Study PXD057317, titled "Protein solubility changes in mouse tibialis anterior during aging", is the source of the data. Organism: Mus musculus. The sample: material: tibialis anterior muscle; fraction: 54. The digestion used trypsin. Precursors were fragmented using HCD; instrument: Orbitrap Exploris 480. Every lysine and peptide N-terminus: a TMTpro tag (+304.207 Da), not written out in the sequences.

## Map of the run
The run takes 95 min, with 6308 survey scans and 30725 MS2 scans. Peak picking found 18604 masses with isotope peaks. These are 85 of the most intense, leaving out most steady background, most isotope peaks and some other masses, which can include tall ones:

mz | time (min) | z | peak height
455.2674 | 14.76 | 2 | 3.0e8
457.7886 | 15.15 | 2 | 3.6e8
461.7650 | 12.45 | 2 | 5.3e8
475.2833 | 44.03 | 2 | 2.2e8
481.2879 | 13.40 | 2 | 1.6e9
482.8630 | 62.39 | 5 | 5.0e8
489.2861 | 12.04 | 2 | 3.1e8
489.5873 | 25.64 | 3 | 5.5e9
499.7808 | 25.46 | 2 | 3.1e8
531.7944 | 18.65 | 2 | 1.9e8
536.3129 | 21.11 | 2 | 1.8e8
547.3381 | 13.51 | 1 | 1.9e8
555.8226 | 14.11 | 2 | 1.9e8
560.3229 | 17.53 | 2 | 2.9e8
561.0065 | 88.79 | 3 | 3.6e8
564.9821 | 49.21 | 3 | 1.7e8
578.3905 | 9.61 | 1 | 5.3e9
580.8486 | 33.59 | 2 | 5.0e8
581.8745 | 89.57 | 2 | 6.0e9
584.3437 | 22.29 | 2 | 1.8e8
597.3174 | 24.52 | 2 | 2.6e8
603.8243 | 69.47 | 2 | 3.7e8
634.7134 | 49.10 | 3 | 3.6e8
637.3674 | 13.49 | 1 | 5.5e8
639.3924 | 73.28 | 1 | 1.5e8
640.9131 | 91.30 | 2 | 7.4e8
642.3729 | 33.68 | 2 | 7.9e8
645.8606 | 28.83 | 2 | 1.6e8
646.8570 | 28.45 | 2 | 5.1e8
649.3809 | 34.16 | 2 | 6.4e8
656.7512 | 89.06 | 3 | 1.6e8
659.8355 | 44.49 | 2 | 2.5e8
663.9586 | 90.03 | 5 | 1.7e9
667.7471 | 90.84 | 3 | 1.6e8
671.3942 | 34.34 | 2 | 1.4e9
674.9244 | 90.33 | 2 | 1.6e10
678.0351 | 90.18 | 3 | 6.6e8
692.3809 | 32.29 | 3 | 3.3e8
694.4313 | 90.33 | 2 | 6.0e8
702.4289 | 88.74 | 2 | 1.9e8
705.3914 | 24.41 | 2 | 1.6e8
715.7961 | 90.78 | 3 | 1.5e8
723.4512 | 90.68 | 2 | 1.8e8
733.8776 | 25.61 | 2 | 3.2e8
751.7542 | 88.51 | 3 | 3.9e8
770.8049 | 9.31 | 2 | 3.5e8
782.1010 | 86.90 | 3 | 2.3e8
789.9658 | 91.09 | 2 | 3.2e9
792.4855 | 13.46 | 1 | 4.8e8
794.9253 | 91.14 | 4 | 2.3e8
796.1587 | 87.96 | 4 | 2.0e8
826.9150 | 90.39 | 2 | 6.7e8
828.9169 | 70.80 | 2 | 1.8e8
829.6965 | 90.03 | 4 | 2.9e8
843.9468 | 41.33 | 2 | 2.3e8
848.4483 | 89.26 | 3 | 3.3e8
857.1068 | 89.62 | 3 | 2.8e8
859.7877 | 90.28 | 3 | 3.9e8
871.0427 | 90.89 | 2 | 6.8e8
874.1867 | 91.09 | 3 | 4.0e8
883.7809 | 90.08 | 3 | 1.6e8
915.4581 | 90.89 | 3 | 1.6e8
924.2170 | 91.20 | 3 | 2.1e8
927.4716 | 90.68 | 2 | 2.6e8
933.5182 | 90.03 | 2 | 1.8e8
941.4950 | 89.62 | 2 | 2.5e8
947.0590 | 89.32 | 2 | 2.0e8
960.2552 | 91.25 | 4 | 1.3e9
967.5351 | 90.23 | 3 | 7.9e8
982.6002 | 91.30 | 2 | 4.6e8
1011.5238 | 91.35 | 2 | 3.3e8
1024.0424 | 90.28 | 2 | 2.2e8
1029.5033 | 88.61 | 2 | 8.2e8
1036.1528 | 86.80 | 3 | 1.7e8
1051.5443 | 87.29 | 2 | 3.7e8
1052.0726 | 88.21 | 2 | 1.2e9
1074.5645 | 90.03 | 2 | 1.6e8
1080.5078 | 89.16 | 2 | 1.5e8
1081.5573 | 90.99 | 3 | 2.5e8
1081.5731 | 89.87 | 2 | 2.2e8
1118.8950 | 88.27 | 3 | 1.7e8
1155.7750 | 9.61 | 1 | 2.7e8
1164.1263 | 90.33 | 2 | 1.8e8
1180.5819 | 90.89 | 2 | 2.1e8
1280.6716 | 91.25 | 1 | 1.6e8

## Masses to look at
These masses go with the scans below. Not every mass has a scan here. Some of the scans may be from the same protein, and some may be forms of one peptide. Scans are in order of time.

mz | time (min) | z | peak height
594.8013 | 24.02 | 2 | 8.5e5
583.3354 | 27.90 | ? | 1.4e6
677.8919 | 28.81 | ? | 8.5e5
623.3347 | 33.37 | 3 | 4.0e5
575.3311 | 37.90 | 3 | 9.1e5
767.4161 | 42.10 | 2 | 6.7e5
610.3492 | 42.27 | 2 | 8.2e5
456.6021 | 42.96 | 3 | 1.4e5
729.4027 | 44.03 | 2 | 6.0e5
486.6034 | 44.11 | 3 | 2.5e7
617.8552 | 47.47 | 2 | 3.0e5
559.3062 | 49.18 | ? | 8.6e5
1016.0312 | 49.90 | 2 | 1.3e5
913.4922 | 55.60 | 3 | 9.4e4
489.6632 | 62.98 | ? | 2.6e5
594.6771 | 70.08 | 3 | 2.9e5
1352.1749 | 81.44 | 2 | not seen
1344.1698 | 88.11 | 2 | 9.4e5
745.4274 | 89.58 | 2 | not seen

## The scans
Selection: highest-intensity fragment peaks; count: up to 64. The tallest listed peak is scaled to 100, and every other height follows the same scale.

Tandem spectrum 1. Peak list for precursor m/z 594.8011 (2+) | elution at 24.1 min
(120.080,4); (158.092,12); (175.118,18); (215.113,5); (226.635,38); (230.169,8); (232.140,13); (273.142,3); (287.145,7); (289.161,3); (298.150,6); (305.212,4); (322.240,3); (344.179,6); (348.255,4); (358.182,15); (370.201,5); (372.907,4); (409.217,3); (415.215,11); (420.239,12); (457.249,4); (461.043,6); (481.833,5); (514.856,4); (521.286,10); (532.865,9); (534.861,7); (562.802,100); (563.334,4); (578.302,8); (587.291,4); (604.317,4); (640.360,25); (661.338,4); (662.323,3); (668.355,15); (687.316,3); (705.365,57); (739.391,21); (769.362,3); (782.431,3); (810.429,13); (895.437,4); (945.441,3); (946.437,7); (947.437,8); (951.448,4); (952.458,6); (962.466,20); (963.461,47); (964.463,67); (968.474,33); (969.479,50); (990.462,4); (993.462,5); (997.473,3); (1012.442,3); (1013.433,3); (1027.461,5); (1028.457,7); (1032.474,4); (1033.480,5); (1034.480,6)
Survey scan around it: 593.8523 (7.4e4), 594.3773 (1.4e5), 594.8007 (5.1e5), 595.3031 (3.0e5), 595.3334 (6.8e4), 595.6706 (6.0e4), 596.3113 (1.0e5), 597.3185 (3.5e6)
Shortlist:
* DTFAAM(+15.99)GR (secure)
Protein: Myosin regulatory light chain 11 (Myl11, P97457)
Peak annotations: parent-CH4SO²⁺ at 562.802 | y7-CH4SO at 705.365 | a3 at 640.360 | b4 at 739.391 | y1 at 175.118 | b3 at 668.355 | y2 at 232.140 | b5 at 810.429 | b1 at 420.239 | y1-NH3 at 158.092 | b2 at 521.286 | y2-NH3 at 215.113 | y6-CH4SO at 604.317 | imm F at 120.080 | y5-CH4SO at 457.249 | tag ion at 305.212 | a5 at 782.431 | y7 at 769.362

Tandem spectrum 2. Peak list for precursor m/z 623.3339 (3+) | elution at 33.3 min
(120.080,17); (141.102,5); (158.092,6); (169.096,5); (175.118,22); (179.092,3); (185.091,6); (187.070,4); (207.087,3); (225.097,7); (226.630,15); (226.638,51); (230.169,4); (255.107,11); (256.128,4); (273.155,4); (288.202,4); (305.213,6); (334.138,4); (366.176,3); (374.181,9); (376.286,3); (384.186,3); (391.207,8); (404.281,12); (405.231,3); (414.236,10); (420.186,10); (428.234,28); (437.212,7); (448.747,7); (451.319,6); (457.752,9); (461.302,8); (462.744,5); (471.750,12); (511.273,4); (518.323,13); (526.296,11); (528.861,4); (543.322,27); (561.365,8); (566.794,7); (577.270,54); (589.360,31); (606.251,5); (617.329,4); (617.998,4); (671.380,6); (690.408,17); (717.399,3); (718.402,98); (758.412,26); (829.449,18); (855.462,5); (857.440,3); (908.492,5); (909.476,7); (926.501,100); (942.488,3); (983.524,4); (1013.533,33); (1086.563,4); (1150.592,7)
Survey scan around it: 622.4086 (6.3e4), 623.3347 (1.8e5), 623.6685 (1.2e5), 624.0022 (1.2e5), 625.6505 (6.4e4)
Shortlist:
* VGGAEHSPASQPSLAR (secure)
Protein: Lipase maturation factor 1 (Lmf1, Q3U3R4)
Peak annotations: y9 at 926.501 | b5 at 718.402 | y10 at 1013.533 | b4 at 589.360 | b6²⁺ at 428.234 | y5 at 543.322 | y7 at 758.412 | y1 at 175.118 | y8 at 829.449 | a5 at 690.408 | b3 at 518.323 | b1 at 404.281 | b7²⁺ at 471.750 | y5-NH3 at 526.296 | a4 at 561.365 | b2 at 461.302 | int(HS) at 225.097 | y11 at 1150.592 | y9-NH3 at 909.476 | y11-H2O²⁺ at 566.794 | y6 at 671.380 | y1-NH3 at 158.092 | tag ion at 305.213 | int(SP) at 185.091 | b6 at 855.462 | int(PA-CO) at 141.102 | b7-H2O²⁺ at 462.744 | y9-H2O at 908.492 | int(PA) at 169.096 | parent-H2O³⁺ at 617.329 | int(SPA) at 256.128 | b8-H2O²⁺ at 511.273 | b7 at 942.488 | int(PASQ) at 384.186 | a1 at 376.286 | int(HS-H2O) at 207.087

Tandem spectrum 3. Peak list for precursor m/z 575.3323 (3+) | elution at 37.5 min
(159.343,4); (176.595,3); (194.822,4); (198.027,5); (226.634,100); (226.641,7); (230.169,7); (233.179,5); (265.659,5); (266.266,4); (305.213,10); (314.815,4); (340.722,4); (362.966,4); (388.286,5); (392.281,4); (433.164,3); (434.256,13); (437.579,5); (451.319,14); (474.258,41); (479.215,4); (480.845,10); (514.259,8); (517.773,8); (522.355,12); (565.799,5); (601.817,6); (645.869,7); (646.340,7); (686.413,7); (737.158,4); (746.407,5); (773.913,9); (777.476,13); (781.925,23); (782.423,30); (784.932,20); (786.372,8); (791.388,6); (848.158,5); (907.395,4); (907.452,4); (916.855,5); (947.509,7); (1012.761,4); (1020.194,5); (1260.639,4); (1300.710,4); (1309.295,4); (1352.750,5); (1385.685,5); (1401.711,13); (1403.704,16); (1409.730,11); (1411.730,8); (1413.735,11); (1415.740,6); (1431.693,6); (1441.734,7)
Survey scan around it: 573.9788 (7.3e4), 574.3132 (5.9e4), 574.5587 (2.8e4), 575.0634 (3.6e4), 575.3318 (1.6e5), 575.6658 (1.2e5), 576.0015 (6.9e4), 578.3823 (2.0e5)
Shortlist:
* ELREDSPAAK (secure)
Protein: Periaxin (Prx, O55103)
Peak annotations: b5²⁺ at 474.258 | y1 at 451.319 | y5 at 777.476 | b1 at 434.256 | y2 at 522.355 | tag ion at 305.213 | int(LRED) at 514.259 | b6²⁺ at 517.773 | b5 at 947.509 | y9²⁺ at 645.869 | b3-NH3 at 686.413 | b8²⁺ at 601.817

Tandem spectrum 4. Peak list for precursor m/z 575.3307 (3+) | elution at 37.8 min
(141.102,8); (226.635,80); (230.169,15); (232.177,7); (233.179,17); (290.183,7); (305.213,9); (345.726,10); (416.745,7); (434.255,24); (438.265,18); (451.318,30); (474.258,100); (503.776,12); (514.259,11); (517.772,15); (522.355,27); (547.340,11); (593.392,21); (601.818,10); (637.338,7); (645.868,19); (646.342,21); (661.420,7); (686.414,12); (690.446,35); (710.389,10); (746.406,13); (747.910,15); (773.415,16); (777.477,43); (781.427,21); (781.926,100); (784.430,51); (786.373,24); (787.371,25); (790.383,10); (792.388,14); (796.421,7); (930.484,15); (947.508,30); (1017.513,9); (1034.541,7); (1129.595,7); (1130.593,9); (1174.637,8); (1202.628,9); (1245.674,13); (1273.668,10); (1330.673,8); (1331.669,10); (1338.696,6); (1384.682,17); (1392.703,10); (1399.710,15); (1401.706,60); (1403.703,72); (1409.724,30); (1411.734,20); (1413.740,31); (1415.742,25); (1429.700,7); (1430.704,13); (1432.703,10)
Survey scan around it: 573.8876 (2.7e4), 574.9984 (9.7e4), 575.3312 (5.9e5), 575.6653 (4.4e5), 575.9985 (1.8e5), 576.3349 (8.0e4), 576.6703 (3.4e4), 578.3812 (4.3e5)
Same precursor as scan 3 and at about the same time. Shared peaks include scan 3's b5, b5²⁺, b6²⁺, b8²⁺, y1, y2, y5 and y9²⁺.
Shortlist:
* ELREDSPAAK (secure)
Protein: Periaxin (Prx, O55103)
Peak annotations: b5²⁺ at 474.258 | y5 at 777.477 | y4 at 690.446 | b5 at 947.508 | y1 at 451.318 | y2 at 522.355 | b1 at 434.255 | y3 at 593.392 | y9²⁺ at 645.868 | b5-NH3 at 930.484 | b6²⁺ at 517.772 | a9 at 1245.674 | b3-NH3 at 686.414 | int(LRED) at 514.259 | b2 at 547.340 | b8²⁺ at 601.818 | b9 at 1273.668 | y4²⁺ at 345.726 | b6-NH3 at 1017.513 | tag ion at 305.213 | b8 at 1202.628 | a8 at 1174.637 | b4²⁺ at 416.745 | b6 at 1034.541 | b9²⁺ at 637.338

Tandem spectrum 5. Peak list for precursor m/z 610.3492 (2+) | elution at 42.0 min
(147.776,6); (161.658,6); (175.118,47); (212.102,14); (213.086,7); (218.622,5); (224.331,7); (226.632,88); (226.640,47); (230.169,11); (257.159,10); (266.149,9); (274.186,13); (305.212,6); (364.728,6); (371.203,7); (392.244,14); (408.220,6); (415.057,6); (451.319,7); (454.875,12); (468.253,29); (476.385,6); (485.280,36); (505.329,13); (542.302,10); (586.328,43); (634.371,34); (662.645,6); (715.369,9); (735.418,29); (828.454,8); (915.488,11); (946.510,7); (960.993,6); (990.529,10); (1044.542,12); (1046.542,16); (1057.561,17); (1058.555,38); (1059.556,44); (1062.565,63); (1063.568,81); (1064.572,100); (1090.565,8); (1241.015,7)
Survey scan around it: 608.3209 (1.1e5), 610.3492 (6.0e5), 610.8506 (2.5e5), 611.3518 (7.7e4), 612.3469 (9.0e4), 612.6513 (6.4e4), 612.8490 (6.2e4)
Shortlist:
* SIETPNVR (secure)
Protein: Delta-sarcoglycan (Sgcd, P82347)
Peak annotations: y1 at 175.118 | y5 at 586.328 | y4 at 485.280 | b3 at 634.371 | b4 at 735.418 | y4-NH3 at 468.253 | b1 at 392.244 | y2 at 274.186 | b2 at 505.329 | y2-NH3 at 257.159 | y6 at 715.369 | y7 at 828.454 | b6 at 946.510 | y3-NH3 at 371.203 | tag ion at 305.212

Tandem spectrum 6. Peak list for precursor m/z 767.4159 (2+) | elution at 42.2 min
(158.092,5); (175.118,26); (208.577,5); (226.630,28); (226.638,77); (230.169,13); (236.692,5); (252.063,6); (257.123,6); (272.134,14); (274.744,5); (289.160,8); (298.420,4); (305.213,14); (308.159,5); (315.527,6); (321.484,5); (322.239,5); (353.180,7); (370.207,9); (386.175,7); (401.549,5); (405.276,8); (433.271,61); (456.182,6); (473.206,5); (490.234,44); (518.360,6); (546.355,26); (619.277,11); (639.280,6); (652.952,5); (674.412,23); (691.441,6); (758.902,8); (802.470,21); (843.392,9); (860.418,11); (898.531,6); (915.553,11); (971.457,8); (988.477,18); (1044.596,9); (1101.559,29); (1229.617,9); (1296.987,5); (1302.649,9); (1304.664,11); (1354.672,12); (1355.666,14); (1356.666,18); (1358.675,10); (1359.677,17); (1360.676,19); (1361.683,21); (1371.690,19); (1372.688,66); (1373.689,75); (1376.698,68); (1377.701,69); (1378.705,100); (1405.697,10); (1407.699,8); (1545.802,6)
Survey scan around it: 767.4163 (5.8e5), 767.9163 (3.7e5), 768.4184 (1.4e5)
Shortlist:
* QIQQLESNNR (secure)
Protein: Rho-associated protein kinase 2 (Rock2, P70336)
Peak annotations: b1 at 433.271 | y4 at 490.234 | y9 at 1101.559 | y1 at 175.118 | b2 at 546.355 | b3 at 674.412 | b4 at 802.470 | y8 at 988.477 | tag ion at 305.213 | y2-NH3 at 272.134 | y5 at 619.277 | y7 at 860.418 | b5 at 915.553 | y7-NH3 at 843.392 | int(IQQ) at 370.207 | b6 at 1044.596 | parent-NH3²⁺ at 758.902 | y8-NH3 at 971.457 | y2 at 289.160 | a1 at 405.276 | y3-NH3 at 386.175 | b5-NH3 at 898.531 | a2 at 518.360 | y1-NH3 at 158.092 | y4-NH3 at 473.206

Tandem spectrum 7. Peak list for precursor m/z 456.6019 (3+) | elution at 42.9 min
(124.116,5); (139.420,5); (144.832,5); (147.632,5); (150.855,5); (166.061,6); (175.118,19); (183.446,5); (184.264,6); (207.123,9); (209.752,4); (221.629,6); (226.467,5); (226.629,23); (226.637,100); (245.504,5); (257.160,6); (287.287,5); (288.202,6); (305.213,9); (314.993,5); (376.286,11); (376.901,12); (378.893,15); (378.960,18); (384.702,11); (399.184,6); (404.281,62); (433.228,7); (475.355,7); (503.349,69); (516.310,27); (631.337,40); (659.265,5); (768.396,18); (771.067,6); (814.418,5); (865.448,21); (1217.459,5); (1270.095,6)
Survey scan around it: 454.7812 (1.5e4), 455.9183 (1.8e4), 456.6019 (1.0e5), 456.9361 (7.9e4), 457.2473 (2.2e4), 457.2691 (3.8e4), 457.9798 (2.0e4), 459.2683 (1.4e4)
Shortlist:
* VVPHDEIVR (secure)
Protein: Phosphatidylcholine translocator ABCB4 (Abcb4, P21440)
Peak annotations: b2 at 503.349 | b1 at 404.281 | y5 at 631.337 | y4 at 516.310 | y7 at 865.448 | y1 at 175.118 | y6 at 768.396 | a1 at 376.286 | y6²⁺ at 384.702 | tag ion at 305.213 | y7²⁺ at 433.228 | a2 at 475.355 | y2-NH3 at 257.160

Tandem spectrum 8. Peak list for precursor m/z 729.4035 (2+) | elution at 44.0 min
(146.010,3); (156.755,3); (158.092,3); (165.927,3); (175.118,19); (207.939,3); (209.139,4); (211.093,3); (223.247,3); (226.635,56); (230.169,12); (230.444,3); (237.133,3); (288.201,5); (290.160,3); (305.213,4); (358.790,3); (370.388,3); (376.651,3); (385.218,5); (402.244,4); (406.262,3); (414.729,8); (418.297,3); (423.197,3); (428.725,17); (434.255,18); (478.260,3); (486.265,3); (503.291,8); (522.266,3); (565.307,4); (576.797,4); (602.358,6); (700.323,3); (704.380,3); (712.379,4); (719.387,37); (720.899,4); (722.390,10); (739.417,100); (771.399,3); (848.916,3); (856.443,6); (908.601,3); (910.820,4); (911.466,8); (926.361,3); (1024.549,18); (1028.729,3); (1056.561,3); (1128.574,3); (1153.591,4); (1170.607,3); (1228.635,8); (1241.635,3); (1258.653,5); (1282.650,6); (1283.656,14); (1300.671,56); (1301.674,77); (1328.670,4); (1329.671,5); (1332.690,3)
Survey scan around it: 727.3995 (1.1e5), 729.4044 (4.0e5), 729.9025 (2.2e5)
Shortlist:
* ELGDHVTNLR (secure)
Protein: Ferritin heavy chain (Fth1, P09528)
Peak annotations: y6 at 739.417 | b4 at 719.387 | y1 at 175.118 | y9 at 1024.549 | b1 at 434.255 | b5²⁺ at 428.725 | y6-NH3 at 722.390 | y8 at 911.466 | y4 at 503.291 | y5 at 602.358 | b5 at 856.443 | y3-NH3 at 385.218 | y2 at 288.201 | tag ion at 305.213 | y3 at 402.244 | b8-H2O²⁺ at 576.797 | int(HV-CO) at 209.139 | y1-NH3 at 158.092 | b6²⁺ at 478.260 | y4-NH3 at 486.265 | a1 at 406.262 | b8 at 1170.607 | int(HV) at 237.133 | int(LGDH) at 423.197 | b7 at 1056.561

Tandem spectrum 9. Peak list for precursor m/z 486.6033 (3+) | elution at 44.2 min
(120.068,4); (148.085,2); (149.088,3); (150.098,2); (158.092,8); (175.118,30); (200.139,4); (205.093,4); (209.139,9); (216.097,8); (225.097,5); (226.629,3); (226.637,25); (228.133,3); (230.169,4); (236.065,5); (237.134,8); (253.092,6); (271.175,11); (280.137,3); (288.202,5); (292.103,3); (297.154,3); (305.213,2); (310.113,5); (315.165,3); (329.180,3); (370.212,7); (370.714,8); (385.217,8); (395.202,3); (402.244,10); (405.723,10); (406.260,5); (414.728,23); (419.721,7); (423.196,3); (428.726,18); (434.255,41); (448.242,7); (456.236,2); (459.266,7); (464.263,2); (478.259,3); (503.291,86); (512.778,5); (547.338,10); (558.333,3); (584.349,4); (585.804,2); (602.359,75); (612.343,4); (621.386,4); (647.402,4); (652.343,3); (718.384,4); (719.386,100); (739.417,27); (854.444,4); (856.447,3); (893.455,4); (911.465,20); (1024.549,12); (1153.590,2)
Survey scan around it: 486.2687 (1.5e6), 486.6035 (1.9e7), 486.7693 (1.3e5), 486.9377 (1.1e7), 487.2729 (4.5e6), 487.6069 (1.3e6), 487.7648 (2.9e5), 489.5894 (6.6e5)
Same neutral mass as scan 8, in a different charge state and at about the same time. The peaks in common include that scan's y1, y2, y3, y4, y5, y6, y8 and y9.
Shortlist:
* ELGDHVTNLR (secure)
Protein: Ferritin heavy chain (Fth1, P09528)
Peak annotations: b4 at 719.386 | y4 at 503.291 | y5 at 602.359 | b1 at 434.255 | y1 at 175.118 | y6 at 739.417 | y8 at 911.465 | b5²⁺ at 428.726 | y9 at 1024.549 | y2-NH3 at 271.175 | y3 at 402.244 | b2 at 547.338 | int(HV-CO) at 209.139 | int(TN) at 216.097 | int(HV) at 237.134 | y3-NH3 at 385.217 | y1-NH3 at 158.092 | b5-H2O²⁺ at 419.721 | y6²⁺ at 370.212 | int(DH) at 253.092 | int(DH-CO) at 225.097 | a1 at 406.260 | y2 at 288.202 | int(GDH) at 310.113 | y9²⁺ at 512.778 | y7 at 854.444 | y5-H2O at 584.349 | y8-H2O at 893.455 | int(NL-CO) at 200.139 | b6²⁺ at 478.259 | int(VTN) at 315.165 | int(NL) at 228.133 | b5 at 856.447 | int(TNL) at 329.180 | int(LGDH) at 423.196 | int(VTN-H2O) at 297.154 | tag ion at 305.213 | y8²⁺ at 456.236 | b8²⁺ at 585.804

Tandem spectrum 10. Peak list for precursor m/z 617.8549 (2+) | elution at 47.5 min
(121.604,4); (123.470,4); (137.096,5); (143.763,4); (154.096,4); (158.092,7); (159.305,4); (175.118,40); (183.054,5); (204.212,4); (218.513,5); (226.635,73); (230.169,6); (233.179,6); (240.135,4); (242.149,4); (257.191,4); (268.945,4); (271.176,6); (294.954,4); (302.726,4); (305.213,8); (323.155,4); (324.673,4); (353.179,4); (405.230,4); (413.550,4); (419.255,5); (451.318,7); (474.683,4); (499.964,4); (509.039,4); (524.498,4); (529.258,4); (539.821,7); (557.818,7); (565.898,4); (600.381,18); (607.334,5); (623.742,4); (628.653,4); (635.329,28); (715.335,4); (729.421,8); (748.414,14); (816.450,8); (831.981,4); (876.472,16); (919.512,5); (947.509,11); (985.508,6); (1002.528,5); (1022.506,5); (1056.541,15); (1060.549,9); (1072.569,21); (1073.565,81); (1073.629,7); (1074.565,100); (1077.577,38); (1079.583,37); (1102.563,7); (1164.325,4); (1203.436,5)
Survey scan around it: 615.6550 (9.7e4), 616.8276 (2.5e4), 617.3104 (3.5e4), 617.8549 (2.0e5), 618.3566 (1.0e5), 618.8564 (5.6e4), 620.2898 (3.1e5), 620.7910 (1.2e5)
Shortlist:
* NSELQALR (secure)
Protein: Myomegalin (Pde4dip, Q80YT7)
Peak annotations: y1 at 175.118 | b3 at 635.329 | y5 at 600.381 | b5 at 876.472 | b4 at 748.414 | b6 at 947.509 | tag ion at 305.213 | y7 at 816.450 | y6 at 729.421 | y1-NH3 at 158.092 | y2-NH3 at 271.176 | a6 at 919.512 | b1 at 419.255 | a3 at 607.334

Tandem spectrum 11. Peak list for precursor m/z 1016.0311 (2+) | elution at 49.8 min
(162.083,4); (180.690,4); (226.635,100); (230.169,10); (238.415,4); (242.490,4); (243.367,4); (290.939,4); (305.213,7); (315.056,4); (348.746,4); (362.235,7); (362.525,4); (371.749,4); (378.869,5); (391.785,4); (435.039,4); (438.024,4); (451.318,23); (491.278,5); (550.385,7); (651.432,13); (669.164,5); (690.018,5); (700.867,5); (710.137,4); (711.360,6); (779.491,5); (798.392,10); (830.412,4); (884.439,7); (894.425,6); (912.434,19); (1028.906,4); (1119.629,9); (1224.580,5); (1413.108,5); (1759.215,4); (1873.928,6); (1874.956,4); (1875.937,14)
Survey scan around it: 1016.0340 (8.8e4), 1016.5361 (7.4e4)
Shortlist:
* GEGYSNPNEGATVK (secure)
Protein: Peptidyl-prolyl cis-trans isomerase FKBP5 (Fkbp5, Q64378)
Peak annotations: y1 at 451.318 | b6 at 912.434 | y3 at 651.432 | b5 at 798.392 | y8 at 1119.629 | y2 at 550.385 | b1 at 362.235 | a6 at 884.439 | tag ion at 305.213 | b4 at 711.360 | b6-H2O at 894.425 | y5 at 779.491 | b2 at 491.278

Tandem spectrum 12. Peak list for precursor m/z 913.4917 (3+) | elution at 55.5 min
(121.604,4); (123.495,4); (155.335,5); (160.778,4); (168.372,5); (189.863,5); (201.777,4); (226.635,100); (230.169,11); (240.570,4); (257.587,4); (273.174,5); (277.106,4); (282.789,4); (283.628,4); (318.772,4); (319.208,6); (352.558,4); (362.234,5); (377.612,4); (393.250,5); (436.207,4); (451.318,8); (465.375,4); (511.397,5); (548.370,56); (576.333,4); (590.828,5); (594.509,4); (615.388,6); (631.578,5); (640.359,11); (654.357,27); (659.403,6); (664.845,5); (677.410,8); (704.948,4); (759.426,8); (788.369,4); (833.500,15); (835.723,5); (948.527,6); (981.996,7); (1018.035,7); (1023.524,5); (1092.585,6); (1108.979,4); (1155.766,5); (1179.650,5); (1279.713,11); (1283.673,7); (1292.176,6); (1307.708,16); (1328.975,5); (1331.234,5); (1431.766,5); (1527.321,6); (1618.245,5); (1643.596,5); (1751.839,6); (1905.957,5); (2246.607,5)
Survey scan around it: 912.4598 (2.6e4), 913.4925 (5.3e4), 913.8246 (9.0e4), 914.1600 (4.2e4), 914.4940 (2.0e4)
Shortlist:
* GPRPPNQQQPIEGSDGVEPK (secure)
Protein: Y box protein 2 (Ybx2, B2RUF0)
Peak annotations: y2 at 548.370 | b9²⁺ at 654.357 | b9 at 1307.708 | y5 at 833.500 | a9 at 1279.713 | b11²⁺ at 759.426 | y3 at 677.410 | y1 at 451.318 | b16²⁺ at 981.996 | y6 at 948.527 | y3-H2O at 659.403 | b3 at 615.388 | y8 at 1092.585 | b8 at 1179.650 | b15 at 1905.957 | y11 at 1431.766 | b1 at 362.234

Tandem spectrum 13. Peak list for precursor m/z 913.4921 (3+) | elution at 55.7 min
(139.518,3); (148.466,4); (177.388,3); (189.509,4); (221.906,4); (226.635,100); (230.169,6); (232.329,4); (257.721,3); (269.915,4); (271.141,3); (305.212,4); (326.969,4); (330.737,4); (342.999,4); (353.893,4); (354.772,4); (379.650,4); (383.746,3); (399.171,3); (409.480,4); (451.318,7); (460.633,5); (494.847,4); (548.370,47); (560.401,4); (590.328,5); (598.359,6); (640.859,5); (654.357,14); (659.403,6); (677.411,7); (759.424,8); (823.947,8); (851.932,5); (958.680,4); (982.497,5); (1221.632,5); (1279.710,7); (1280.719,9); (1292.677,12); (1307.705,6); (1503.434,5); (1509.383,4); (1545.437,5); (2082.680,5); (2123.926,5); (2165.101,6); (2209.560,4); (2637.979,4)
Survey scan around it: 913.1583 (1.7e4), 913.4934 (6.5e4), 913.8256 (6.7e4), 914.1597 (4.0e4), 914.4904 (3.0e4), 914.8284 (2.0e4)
The same precursor as scan 12 and at about the same time. The peaks in common include that scan's b9, b9²⁺, b11²⁺, y1, y2 and y3.
Shortlist:
* GPRPPNQQQPIEGSDGVEPK (probable)
Protein: Y box protein 2 (Ybx2, B2RUF0)
Peak annotations: y2 at 548.370 | b9²⁺ at 654.357 | a9 isotope at 1280.719 | b12²⁺ at 823.947 | b11²⁺ at 759.424 | y3 at 677.411 | y1 at 451.318 | a9 at 1279.710 | b3-NH3 at 598.359 | b9 at 1307.705 | y3-H2O at 659.403 | b8²⁺ at 590.328 | y9 at 1221.632 | tag ion at 305.212

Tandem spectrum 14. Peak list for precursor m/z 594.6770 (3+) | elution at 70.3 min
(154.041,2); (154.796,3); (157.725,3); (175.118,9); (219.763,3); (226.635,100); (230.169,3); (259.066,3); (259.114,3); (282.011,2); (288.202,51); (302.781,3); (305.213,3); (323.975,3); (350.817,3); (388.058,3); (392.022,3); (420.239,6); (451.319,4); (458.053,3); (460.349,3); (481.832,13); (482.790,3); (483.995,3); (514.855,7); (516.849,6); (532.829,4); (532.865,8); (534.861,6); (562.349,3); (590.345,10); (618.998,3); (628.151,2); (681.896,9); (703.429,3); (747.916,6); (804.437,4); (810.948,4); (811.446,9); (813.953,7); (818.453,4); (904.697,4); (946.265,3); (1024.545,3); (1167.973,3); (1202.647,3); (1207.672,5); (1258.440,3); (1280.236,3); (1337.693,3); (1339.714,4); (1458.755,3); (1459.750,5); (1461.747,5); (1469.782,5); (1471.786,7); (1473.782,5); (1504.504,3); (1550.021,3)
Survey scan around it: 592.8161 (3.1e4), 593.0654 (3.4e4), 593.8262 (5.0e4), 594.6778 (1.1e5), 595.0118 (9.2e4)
Shortlist:
* DGIIDKEDLR (secure)
Protein: Myosin regulatory light chain 11 (Myl11, P97457)
Peak annotations: y2 at 288.202 | b3 at 590.345 | y1 at 175.118 | y9²⁺ at 681.896 | b1 at 420.239 | b8²⁺ at 747.916 | b5 at 818.453 | y5²⁺ at 482.790 | tag ion at 305.213 | a3 at 562.349 | b4 at 703.429

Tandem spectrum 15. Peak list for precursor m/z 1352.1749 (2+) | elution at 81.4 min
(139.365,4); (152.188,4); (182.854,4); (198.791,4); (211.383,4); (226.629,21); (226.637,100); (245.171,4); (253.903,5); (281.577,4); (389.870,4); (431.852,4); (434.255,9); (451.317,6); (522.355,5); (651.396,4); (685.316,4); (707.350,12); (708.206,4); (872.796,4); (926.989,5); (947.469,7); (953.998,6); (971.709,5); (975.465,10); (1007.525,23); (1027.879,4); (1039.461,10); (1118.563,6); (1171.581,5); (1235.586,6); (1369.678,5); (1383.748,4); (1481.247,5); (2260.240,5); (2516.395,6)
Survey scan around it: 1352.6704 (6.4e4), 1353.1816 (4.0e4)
Shortlist:
* EASDM(+15.99)GQPVVFSQPGSDEAK (probable)
Protein: Iron-sulfur cluster transfer protein NUBPL (Nubpl, Q9CWD8)
Peak annotations: y7 at 1007.525 | b4 at 707.350 | b7-CH4SO at 975.465 | b7 at 1039.461 | b1 at 434.255 | y1 at 451.317 | b9 at 1235.586 | y8-NH3 at 1118.563 | y2 at 522.355 | b9-CH4SO at 1171.581 | y10 at 1369.678 | y3 at 651.396

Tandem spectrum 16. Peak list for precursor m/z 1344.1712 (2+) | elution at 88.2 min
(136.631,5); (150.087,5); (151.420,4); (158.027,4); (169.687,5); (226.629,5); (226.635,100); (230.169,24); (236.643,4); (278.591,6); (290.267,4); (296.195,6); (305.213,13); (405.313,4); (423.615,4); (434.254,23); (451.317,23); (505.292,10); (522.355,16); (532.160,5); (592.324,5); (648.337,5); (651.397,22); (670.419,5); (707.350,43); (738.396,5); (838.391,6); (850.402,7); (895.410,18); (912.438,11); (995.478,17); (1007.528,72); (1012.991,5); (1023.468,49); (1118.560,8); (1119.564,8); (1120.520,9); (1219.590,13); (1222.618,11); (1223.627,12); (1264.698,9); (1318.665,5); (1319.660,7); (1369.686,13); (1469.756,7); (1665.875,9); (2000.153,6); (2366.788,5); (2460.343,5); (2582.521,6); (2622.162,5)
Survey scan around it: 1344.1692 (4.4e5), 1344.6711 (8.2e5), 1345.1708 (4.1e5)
Relative to scan 15, this peptide measures about 16.01 Da lighter. The peaks in common include scan 15's b1, b4, y1, y2, y3, y7 and y10. Shifted by that mass: that scan's b7 to 1023.468, b9 to 1219.590.
Shortlist:
* EASDMGQPVVFSQPGSDEAK (secure)
Protein: Iron-sulfur cluster transfer protein NUBPL (Nubpl, Q9CWD8)
Peak annotations: y7 at 1007.528 | b7 at 1023.468 | b4 at 707.350 | b1 at 434.254 | y1 at 451.317 | y3 at 651.397 | b6 at 895.410 | a7 at 995.478 | y2 at 522.355 | y10 at 1369.686 | tag ion at 305.213 | b9 at 1219.590 | y9 isotope at 1223.627 | y9 at 1222.618 | b2 at 505.292 | b8 at 1120.520 | y8-NH3 at 1118.560 | y8-NH3 isotope at 1119.564 | b10 isotope at 1319.660 | b5 at 838.391 | int(PVV) at 296.195 | b3 at 592.324 | b10 at 1318.665

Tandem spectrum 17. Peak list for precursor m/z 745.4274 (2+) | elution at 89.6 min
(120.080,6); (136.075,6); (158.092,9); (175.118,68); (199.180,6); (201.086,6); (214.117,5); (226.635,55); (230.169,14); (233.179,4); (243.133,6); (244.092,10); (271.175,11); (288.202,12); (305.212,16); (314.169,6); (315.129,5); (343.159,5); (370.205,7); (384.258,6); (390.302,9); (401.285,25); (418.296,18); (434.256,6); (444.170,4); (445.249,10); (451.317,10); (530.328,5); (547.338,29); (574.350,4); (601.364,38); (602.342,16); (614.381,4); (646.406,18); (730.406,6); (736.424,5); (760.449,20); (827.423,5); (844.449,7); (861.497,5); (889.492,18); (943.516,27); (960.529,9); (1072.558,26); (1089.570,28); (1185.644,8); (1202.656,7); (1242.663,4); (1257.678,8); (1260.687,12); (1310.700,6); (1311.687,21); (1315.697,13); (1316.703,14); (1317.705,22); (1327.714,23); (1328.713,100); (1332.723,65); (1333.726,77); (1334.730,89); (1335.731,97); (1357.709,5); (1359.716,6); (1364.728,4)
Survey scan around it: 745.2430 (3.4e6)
Shortlist:
* LEVNEAELLR (secure)
Protein: Caveolae-associated protein 1 (Cavin1, O54724)
Peak annotations: y1 at 175.118 | y5 at 601.364 | b2 at 547.338 | b7 at 1089.570 | y8 at 943.516 | y9 at 1072.558 | y3 at 401.285 | b4 at 760.449 | b5 at 889.492 | b1 at 418.296 | b3 at 646.406 | tag ion at 305.212 | y2 at 288.202 | y2-NH3 at 271.175 | y1-NH3 at 158.092 | b6 at 960.529 | a1 at 390.302 | y7 at 844.449 | b8 at 1202.656 | y6 at 730.406 | int(AEL) at 314.169 | y3-NH3 at 384.258 | int(NEA) at 315.129 | int(EVN) at 343.159 | a5 at 861.497 | y7-NH3 at 827.423 | parent-H2O²⁺ at 736.424 | y4 at 530.328 | int(NEAE) at 444.170

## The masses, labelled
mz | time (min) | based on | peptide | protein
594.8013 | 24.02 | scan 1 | DTFAAM(+15.99)GR | Myl11
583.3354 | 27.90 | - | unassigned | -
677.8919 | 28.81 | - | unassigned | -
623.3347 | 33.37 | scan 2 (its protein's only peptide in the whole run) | VGGAEHSPASQPSLAR | Lmf1 (rests on one peptide)
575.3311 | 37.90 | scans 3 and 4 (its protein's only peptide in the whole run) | ELREDSPAAK | Prx (rests on one peptide)
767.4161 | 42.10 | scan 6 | QIQQLESNNR | Rock2
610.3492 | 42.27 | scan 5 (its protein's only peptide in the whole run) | SIETPNVR | Sgcd (rests on one peptide)
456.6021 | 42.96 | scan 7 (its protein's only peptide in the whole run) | VVPHDEIVR | Abcb4 (rests on one peptide)
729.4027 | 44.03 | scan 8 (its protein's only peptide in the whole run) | ELGDHVTNLR | Fth1 (rests on one peptide)
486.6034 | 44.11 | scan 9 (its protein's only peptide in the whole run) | ELGDHVTNLR | Fth1 (rests on one peptide)
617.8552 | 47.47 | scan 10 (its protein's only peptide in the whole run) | NSELQALR | Pde4dip (rests on one peptide)
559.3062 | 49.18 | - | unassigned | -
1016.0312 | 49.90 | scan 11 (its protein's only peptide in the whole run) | GEGYSNPNEGATVK | Fkbp5 (rests on one peptide)
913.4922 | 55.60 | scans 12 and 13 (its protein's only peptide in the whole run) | GPRPPNQQQPIEGSDGVEPK | Ybx2 (rests on one peptide)
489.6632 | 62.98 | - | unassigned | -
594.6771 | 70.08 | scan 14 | DGIIDKEDLR | Myl11
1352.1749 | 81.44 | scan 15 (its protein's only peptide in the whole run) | EASDM(+15.99)GQPVVFSQPGSDEAK | Nubpl (rests on one peptide)
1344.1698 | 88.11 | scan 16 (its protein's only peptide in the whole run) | EASDMGQPVVFSQPGSDEAK | Nubpl (rests on one peptide)
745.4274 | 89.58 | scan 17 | LEVNEAELLR | Cavin1

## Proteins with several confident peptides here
- Scans 1 and 14: 2 peptides of Myosin regulatory light chain 11 (Myl11, P97457). These scans cover residues 42-59 of its 169 residues.